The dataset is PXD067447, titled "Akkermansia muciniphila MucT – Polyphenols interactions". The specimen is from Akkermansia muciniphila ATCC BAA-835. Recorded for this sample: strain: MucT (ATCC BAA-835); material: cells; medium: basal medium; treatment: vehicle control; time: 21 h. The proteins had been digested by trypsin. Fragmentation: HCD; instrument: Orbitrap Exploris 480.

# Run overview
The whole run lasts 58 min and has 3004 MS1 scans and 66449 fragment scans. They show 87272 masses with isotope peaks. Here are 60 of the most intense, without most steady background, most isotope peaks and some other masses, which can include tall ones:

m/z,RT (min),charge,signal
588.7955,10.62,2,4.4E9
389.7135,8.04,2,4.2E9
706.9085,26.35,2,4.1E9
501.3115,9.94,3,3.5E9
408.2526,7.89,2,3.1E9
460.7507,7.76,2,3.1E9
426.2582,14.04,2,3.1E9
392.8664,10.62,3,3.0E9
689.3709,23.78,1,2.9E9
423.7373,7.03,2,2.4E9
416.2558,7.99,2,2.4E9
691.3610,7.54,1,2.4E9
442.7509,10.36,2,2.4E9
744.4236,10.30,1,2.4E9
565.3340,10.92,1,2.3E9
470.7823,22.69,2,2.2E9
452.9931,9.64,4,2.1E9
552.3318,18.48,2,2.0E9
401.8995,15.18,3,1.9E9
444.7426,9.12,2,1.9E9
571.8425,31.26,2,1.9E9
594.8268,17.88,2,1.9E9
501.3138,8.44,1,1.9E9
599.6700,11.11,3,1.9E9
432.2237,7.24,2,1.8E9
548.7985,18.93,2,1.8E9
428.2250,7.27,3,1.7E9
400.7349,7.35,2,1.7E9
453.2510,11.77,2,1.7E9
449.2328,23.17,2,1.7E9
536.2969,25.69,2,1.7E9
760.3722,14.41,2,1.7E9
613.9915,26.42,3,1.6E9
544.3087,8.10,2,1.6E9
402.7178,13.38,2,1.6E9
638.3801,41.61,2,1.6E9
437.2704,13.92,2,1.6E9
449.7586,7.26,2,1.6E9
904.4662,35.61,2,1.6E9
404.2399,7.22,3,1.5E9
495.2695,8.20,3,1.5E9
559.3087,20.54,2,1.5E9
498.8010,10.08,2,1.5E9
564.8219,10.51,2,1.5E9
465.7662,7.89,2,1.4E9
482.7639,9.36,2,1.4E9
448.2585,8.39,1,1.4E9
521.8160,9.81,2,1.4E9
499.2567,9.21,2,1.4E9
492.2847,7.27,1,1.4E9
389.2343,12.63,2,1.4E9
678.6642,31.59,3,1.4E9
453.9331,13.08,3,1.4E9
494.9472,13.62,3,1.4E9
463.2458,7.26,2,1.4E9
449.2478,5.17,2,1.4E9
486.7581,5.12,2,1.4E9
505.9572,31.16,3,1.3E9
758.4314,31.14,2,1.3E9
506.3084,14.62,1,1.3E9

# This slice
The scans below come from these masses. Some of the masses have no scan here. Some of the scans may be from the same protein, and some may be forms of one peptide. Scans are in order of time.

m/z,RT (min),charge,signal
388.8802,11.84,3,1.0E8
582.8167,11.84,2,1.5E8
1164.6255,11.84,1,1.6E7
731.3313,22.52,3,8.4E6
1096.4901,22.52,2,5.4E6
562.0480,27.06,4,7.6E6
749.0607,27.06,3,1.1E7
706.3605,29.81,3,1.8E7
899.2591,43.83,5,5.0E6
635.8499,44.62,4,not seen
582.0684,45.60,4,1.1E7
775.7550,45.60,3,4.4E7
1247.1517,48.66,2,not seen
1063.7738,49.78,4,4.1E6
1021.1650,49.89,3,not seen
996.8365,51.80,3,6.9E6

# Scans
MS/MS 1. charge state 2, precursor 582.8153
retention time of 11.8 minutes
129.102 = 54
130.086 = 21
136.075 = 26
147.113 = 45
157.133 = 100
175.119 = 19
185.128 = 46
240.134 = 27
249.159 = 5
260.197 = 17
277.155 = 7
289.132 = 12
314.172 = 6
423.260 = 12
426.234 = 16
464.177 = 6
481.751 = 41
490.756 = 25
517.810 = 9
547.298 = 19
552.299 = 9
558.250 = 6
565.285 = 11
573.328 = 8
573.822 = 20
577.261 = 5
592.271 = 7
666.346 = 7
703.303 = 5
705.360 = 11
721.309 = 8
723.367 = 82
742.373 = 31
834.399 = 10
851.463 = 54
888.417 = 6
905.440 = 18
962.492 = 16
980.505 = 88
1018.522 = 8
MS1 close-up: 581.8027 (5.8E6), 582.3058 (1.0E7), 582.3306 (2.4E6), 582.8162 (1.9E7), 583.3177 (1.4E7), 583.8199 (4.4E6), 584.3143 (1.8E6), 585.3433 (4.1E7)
Plausible peptides:
- AIEKGNEYLK [high]
From: Cycloartenol synthase-like protein (Amuc_0525, B2UNZ3)
Matched peaks: y1 147.113 | y2 260.197 | y3 423.260 | y4 552.299 | y5 666.346 | y6 723.367 | y7 851.463 | y7^2 426.234 | y8 980.505 | y8^2 490.756 | y9^2 547.298 | b2 185.128 | b3 314.172 | b7 742.373 | b8 905.440 | b9 1018.522 | y1-H2O 129.102 | y1-NH3 130.086 | y6-H2O 705.360 | y8-H2O 962.492 | y8-H2O^2 481.751 | b8-NH3 888.417 | a2 157.133 | int(YL-CO) 249.159 | int(YL) 277.155 | int(GNEY) 464.177 | Imm-Y 136.075

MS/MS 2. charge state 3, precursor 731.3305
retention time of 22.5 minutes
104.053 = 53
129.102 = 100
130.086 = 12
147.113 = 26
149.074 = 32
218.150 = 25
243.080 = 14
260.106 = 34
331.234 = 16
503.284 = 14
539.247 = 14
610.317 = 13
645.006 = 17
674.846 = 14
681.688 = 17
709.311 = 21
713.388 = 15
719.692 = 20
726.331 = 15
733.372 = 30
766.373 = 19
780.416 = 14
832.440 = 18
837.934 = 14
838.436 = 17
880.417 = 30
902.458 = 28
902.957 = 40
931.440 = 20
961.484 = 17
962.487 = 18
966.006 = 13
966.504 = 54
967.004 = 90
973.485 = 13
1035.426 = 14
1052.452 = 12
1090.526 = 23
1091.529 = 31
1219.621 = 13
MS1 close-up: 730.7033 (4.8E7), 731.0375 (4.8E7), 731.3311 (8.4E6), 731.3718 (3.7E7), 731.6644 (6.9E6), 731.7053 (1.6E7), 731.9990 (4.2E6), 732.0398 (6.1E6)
Plausible peptides:
- QQNHFAPDNPYNGGIGYGDK [fairly high]
From: Cycloartenol synthase-like protein (Amuc_0525, B2UNZ3)
Matched peaks: y1 147.113 | y5 539.247 | y8 766.373 | y9 880.417 | b6 726.331 | b9 1052.452 | y1-H2O 129.102 | y1-NH3 130.086 | b6-NH3 709.311 | b9-NH3 1035.426
Probable co-eluting peptide: MQKEDGGLLKEEVTEGDIAK/3 at m/z 730.70, with y2 218.150 | b2 260.106 | y3 331.234 | y5 503.284 | y7 733.372 | y8 832.440 | y9 961.484 | y10 1090.526

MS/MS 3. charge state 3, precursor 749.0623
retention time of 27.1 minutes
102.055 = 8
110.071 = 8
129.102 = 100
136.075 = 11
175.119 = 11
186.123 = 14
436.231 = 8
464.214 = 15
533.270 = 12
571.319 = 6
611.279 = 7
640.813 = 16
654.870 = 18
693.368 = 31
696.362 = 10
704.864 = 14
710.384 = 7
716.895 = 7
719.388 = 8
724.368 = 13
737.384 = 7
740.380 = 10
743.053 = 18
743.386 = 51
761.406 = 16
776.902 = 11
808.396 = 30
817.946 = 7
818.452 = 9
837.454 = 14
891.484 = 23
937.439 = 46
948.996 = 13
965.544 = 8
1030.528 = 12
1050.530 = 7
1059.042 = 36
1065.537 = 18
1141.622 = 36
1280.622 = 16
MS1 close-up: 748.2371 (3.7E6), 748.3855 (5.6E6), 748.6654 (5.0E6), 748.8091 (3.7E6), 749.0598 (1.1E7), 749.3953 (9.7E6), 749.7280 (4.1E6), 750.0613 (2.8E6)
Plausible peptides:
- KGYDFILKSQKEDGSIFNR [high]
From: Cycloartenol synthase-like protein (Amuc_0525, B2UNZ3)
Matched peaks: y1 175.119 | y3 436.231 | y6 693.368 | y7 808.396 | y8 937.439 | y9 1065.537 | y9^2 533.270 | y11 1280.622 | y11^2 640.813 | y12^2 704.864 | y13^2 761.406 | y14^2 817.946 | y15^2 891.484 | y16^2 948.996 | y17^2 1030.528 | y18^2 1059.042 | b2 186.123 | b4 464.214 | b5 611.279 | b6 724.368 | b7 837.454 | b8 965.544 | b11^2 654.870 | b12^2 719.388 | b13^2 776.902 | y18-NH3^2 1050.530 | b12-H2O^2 710.384 | parent-H2O^3 743.053 | parent-NH3^3 743.386 | Imm-E 102.055 | Imm-Y 136.075 | y14^2 M+1 818.452

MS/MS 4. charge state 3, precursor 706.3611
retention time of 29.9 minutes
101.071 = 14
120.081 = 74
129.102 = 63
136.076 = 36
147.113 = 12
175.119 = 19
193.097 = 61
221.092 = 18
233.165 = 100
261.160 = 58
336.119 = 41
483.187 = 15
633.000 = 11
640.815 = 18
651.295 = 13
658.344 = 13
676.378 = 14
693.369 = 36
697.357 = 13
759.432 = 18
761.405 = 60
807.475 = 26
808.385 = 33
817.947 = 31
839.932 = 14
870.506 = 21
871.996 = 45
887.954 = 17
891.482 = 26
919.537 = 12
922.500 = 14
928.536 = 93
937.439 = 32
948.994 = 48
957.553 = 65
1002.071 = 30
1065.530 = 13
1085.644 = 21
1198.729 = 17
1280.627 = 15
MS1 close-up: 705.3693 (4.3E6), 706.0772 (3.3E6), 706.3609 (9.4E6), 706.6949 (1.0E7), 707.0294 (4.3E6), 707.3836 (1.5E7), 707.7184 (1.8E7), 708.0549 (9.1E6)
Against scan 3, this peptide measures about 128.10 Da lighter. The peaks in common include scan 3's y8, y9, y11, y11^2, y13^2, y14^2, y15^2 and y16^2. Shifted by that mass: that scan's b4 to 336.119 (b3 here), b5 to 483.187 (b4 here).
Plausible peptides:
- GYDFILKSQKEDGSIFNR [high]
From: Cycloartenol synthase-like protein (Amuc_0525, B2UNZ3)
Matched peaks: y1 175.119 | y6 693.369 | y8 937.439 | y9 1065.530 | y11 1280.627 | y11^2 640.815 | y13^2 761.405 | y14^2 817.947 | y15^2 891.482 | y16^2 948.994 | y16^3 633.000 | b2 221.092 | b3 336.119 | b4 483.187 | a2 193.097 | int(FI-CO) 233.165 | int(FI) 261.160 | Imm-Q 101.071 | Imm-F 120.081 | Imm-Y 136.076

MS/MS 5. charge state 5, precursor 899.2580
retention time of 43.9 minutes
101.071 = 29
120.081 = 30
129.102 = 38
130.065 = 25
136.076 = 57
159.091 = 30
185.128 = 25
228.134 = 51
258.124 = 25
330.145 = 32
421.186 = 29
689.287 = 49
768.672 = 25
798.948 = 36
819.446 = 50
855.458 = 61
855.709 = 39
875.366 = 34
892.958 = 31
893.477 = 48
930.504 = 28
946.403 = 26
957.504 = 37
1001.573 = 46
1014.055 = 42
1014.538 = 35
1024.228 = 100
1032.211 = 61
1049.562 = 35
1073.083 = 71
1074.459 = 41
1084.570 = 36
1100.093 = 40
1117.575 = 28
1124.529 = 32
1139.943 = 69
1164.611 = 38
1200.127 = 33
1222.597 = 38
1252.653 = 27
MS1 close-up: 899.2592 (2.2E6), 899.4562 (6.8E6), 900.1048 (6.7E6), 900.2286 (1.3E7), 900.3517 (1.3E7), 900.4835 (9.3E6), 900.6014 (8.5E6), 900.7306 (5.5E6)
Plausible peptides:
- QNPEGYWAQPSYPALTALAVTAYMRDPANQGKPVPEYIRK via the M+1 peak [low]
From: Cycloartenol synthase-like protein (Amuc_0525, B2UNZ3), if the peptide is right
Matched peaks: y8 1001.573 | y14^2 798.948 | y22^2 1252.653 | y25^3 930.504 | y28^3 1024.228 | y31^3 1139.943 | b6 689.287 | b7 875.366 | b8 946.403 | b9 1074.459 | y1-H2O 129.102 | a1 101.071 | int(YWA) 421.186 | Imm-Y 136.076 | Imm-W 159.091

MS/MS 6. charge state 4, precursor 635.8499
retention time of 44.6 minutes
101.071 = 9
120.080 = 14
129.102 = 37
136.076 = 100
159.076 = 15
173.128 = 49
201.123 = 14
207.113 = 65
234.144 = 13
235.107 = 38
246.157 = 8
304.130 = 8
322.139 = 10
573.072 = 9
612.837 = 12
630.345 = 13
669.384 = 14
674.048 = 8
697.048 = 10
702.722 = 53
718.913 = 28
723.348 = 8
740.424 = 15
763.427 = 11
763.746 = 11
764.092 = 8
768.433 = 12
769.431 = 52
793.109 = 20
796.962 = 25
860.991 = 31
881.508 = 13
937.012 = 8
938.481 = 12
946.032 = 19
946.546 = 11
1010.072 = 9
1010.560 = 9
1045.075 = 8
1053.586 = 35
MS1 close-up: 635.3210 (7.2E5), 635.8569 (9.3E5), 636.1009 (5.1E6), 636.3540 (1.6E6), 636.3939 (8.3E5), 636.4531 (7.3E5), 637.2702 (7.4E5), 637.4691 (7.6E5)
Plausible peptides:
- YASISQEILRAIEKGNEYLKSK [fairly high]
From: Cycloartenol synthase-like protein (Amuc_0525, B2UNZ3)
Matched peaks: y2 234.144 | y8 938.481 | y13^2 768.433 | y15^2 881.508 | y16^2 946.032 | y17^2 1010.072 | y18^2 1053.586 | y18^3 702.722 | y19^3 740.424 | y20^3 769.431 | y21^3 793.109 | b2 235.107 | b3 322.139 | y1-H2O 129.102 | y18-NH3^2 1045.075 | b3-H2O 304.130 | a2 207.113 | int(AS) 159.076 | int(SI-CO) 173.128 | int(SI) 201.123 | Imm-Q 101.071 | Imm-Y 136.076

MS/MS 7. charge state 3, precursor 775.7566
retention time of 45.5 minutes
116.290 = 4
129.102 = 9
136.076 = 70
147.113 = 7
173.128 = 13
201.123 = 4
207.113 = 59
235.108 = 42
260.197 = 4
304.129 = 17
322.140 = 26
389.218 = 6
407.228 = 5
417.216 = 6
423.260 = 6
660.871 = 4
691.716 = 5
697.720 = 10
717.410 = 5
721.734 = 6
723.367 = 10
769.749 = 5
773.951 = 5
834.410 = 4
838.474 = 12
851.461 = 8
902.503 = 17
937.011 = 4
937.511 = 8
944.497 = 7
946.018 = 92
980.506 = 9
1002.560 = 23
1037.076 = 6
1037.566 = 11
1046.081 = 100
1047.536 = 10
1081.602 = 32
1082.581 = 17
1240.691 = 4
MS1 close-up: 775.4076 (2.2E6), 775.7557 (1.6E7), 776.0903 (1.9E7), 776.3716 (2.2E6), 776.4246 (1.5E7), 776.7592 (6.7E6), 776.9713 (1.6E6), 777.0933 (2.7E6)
Against scan 6, this peptide measures about 215.12 Da lighter. Shared peaks include that scan's b2 and b3. Moved by the same mass, divided by the ion's charge: scan 6's y8 to 723.367 (y6 here), y13^2 to 660.871 (y11^2 here), y15^2 to 773.951 (y13^2 here), y16^2 to 838.474 (y14^2 here), y17^2 to 902.503 (y15^2 here).
Plausible peptides:
- YASISQEILRAIEKGNEYLK [high]
From: Cycloartenol synthase-like protein (Amuc_0525, B2UNZ3)
Matched peaks: y1 147.113 | y2 260.197 | y3 423.260 | y6 723.367 | y7 851.461 | y8 980.506 | y11^2 660.871 | y12^2 717.410 | y13^2 773.951 | y14^2 838.474 | y15^2 902.503 | y16^2 946.018 | y17^2 1002.560 | y18^2 1046.081 | y18^3 697.720 | y19^2 1081.602 | b2 235.108 | b3 322.140 | y1-H2O 129.102 | y16-H2O^2 937.011 | y16-NH3^2 937.511 | y18-H2O^2 1037.076 | y18-NH3^2 1037.566 | b3-H2O 304.129 | b4-H2O 417.216 | a2 207.113 | parent-H2O^3 769.749 | int(SI-CO) 173.128 | int(SI) 201.123 | Imm-Y 136.076

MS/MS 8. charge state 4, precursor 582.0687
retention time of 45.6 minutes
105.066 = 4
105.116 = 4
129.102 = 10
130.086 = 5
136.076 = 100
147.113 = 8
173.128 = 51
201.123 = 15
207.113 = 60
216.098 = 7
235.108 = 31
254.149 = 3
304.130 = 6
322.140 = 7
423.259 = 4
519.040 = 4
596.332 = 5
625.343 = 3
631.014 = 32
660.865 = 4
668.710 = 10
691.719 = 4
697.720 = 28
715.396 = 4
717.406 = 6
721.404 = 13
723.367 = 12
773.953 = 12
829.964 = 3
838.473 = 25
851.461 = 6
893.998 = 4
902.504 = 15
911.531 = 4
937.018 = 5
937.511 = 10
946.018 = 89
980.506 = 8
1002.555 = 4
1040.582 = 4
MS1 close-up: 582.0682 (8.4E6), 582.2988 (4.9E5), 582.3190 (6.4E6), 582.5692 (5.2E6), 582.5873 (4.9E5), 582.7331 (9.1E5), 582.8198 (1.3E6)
The same neutral mass as scan 7, in a different charge state and at about the same time. Recurring here: scan 7's y11^2, y12^2, y13^2, y14^2, y15^2, y16^2, y17^2 and y18^3.
Plausible peptides:
- YASISQEILRAIEKGNEYLK [high]
From: Cycloartenol synthase-like protein (Amuc_0525, B2UNZ3)
Matched peaks: y1 147.113 | y3 423.259 | y6 723.367 | y7 851.461 | y8 980.506 | y11^2 660.865 | y12^2 717.406 | y13^2 773.953 | y14^2 838.473 | y15^2 902.504 | y16^2 946.018 | y16^3 631.014 | y17^2 1002.555 | y17^3 668.710 | y18^3 697.720 | y19^3 721.404 | b2 235.108 | b3 322.140 | y1-H2O 129.102 | y1-NH3 130.086 | y14-NH3^2 829.964 | y15-NH3^2 893.998 | y16-H2O^2 937.018 | y16-NH3^2 937.511 | b3-H2O 304.130 | a2 207.113 | int(SI-CO) 173.128 | int(SI) 201.123 | int(SQ) 216.098 | Imm-Y 136.076

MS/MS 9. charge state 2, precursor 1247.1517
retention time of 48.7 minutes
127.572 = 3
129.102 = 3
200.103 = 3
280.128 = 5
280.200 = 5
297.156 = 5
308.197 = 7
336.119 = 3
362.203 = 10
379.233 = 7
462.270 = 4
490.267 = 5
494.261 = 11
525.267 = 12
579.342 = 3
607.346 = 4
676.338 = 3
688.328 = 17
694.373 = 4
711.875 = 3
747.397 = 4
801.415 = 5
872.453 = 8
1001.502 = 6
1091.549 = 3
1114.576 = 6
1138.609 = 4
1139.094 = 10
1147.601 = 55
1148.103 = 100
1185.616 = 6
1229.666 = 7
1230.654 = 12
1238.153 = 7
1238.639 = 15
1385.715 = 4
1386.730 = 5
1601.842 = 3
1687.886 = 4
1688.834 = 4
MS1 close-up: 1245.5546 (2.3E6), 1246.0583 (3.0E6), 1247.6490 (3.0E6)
Plausible peptides:
- QAPPIADLSNTSLALEAIYYSQK [high]
From: Cycloartenol synthase-like protein (Amuc_0525, B2UNZ3)
Matched peaks: y3 362.203 | y4 525.267 | y5 688.328 | y6 801.415 | y7 872.453 | y8 1001.502 | y9 1114.576 | y10 1185.616 | y21^2 1147.601 | b2 200.103 | b3 297.156 | y1-H2O 129.102 | y21-NH3^2 1139.094 | b3-NH3 280.128 | b5-NH3 490.267 | parent-H2O^2 1238.153 | parent-NH3^2 1238.639 | int(PPI) 308.197 | int(APPI) 379.233 | int(PPIAD) 494.261 | int(PPIADL) 607.346 | y21^2 M+1 1148.103

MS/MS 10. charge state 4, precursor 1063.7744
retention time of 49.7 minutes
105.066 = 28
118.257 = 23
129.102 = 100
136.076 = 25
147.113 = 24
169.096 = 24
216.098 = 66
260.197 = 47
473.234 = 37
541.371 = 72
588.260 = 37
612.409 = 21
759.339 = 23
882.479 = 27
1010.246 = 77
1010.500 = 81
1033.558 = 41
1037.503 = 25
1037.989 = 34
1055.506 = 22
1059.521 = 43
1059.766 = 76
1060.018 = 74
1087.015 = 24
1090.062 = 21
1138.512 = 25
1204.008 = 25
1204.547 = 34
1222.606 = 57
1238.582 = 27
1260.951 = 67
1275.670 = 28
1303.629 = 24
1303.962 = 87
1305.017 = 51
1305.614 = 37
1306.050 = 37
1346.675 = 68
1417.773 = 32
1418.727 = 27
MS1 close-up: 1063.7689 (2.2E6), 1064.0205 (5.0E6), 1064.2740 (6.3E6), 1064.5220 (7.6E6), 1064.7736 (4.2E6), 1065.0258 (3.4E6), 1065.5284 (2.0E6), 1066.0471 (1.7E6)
Plausible peptides:
- SQKEDGSIFNRGMSSYNTAVCMMALLAANKEEYAPAILK [fairly high]
From: Cycloartenol synthase-like protein (Amuc_0525, B2UNZ3)
Matched peaks: y1 147.113 | y2 260.197 | y5 541.371 | y6 612.409 | y9 1033.558 | y11 1275.670 | y13 1417.773 | y20^2 1090.062 | y36^3 1303.629 | b2 216.098 | b4 473.234 | b5 588.260 | b20^2 1087.015 | b21^2 1138.512 | b21^3 759.339 | b22^2 1204.008 | y1-H2O 129.102 | parent-NH3^4 1059.521 | Imm-Y 136.076 | parent-NH3^4 M+1 1059.766 | parent-NH3^4 M+2 1060.018 | y36^3 M+1 1303.962

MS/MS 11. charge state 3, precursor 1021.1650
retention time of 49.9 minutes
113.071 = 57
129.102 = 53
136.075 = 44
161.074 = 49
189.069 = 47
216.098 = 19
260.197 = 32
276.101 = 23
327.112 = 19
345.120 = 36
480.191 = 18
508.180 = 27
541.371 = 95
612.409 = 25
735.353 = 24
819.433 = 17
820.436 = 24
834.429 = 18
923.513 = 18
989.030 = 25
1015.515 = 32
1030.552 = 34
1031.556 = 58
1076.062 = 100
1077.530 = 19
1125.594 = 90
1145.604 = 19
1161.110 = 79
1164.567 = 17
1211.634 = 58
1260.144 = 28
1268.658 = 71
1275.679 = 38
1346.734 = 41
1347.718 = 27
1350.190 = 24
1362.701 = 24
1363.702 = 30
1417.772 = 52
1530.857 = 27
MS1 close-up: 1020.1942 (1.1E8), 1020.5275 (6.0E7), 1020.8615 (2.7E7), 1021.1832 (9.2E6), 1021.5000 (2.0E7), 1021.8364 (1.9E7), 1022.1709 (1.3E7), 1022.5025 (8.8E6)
Compared with scan 10, this peptide measures about 1190.60 Da lighter. Recurring here: scan 10's y2, y5, y6 and y13.
Plausible peptides:
- GMSSYNTAVC[Propionamide]MMALLAANKEEYAPAILK [fairly high]
From: Cycloartenol synthase-like protein (Amuc_0525, B2UNZ3)
Matched peaks: y2 260.197 | y5 541.371 | y6 612.409 | y12 1346.734 | y13 1417.772 | y14 1530.857 | y17^2 923.513 | y18^2 989.030 | y19^2 1076.062 | y20^2 1125.594 | y21^2 1161.110 | y22^2 1211.634 | y23^2 1268.658 | y24^2 1350.190 | b2 189.069 | b3 276.101 | y1-H2O 129.102 | y23-NH3^2 1260.144 | b4-H2O 345.120 | a2 161.074 | int(NT) 216.098 | Imm-Y 136.075

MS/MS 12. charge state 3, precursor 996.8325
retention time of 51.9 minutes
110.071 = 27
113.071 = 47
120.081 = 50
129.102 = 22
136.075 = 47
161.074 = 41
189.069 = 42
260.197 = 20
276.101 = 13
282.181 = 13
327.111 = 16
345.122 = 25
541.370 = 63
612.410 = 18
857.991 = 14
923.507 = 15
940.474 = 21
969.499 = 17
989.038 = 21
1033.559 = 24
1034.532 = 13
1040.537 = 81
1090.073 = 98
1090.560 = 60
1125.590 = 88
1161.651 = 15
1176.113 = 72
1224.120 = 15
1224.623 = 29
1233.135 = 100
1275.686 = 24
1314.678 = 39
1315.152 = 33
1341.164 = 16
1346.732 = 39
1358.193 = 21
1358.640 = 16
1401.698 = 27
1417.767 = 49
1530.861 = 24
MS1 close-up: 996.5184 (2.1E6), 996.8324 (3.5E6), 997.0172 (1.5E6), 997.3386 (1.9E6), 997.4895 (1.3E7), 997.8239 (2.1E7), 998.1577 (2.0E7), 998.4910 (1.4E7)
Plausible peptides:
- GMSSYNTAVCM[Oxidation]IALLAANKEEYAPAILK [fairly high]
From: a variant or close relative of Cycloartenol synthase-like protein (Amuc_0525, B2UNZ3)
Matched peaks: y2 260.197 | y5 541.370 | y6 612.410 | y9 1033.559 | y10 1161.651 | y11 1275.686 | y12 1346.732 | y13 1417.767 | y14 1530.861 | y16^2 857.991 | b2 189.069 | b3 276.101 | y1-H2O 129.102 | b4-H2O 345.122 | a2 161.074 | int(PAI) 282.181 | Imm-Y 136.075

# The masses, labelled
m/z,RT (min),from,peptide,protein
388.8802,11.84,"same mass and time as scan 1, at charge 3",AIEKGNEYLK,Cycloartenol synthase-like protein (B2UNZ3)
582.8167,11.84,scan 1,AIEKGNEYLK,Cycloartenol synthase-like protein (B2UNZ3)
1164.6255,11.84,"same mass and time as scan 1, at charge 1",AIEKGNEYLK,Cycloartenol synthase-like protein (B2UNZ3)
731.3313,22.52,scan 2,QQNHFAPDNPYNGGIGYGDK,Cycloartenol synthase-like protein (B2UNZ3)
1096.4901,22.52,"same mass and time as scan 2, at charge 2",QQNHFAPDNPYNGGIGYGDK,Cycloartenol synthase-like protein (B2UNZ3)
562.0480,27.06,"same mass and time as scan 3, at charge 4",KGYDFILKSQKEDGSIFNR,Cycloartenol synthase-like protein (B2UNZ3)
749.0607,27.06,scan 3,KGYDFILKSQKEDGSIFNR,Cycloartenol synthase-like protein (B2UNZ3)
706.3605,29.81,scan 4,GYDFILKSQKEDGSIFNR,Cycloartenol synthase-like protein (B2UNZ3)
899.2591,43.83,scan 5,QNPEGYWAQPSYPALTALAVTAYMRDPANQGKPVPEYIRK via the M+1 peak (uncertain),"Cycloartenol synthase-like protein (B2UNZ3), if the peptide is right"
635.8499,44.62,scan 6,YASISQEILRAIEKGNEYLKSK,Cycloartenol synthase-like protein (B2UNZ3)
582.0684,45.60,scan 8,YASISQEILRAIEKGNEYLK,Cycloartenol synthase-like protein (B2UNZ3)
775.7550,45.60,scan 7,YASISQEILRAIEKGNEYLK,Cycloartenol synthase-like protein (B2UNZ3)
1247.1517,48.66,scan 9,QAPPIADLSNTSLALEAIYYSQK,Cycloartenol synthase-like protein (B2UNZ3)
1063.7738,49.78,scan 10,SQKEDGSIFNRGMSSYNTAVCMMALLAANKEEYAPAILK,Cycloartenol synthase-like protein (B2UNZ3)
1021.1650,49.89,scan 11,GMSSYNTAVC[Propionamide]MMALLAANKEEYAPAILK,Cycloartenol synthase-like protein (B2UNZ3)
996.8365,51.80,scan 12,GMSSYNTAVCM[Oxidation]IALLAANKEEYAPAILK,a variant or close relative of Cycloartenol synthase-like protein (B2UNZ3)

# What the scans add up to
- Scans 1, 2, 3, 4, 6, 7, 8, 9, 10, 11 and 12: 10 peptides of Cycloartenol synthase-like protein (Amuc_0525, B2UNZ3) or of its close relatives. Scan 5 may belong here too.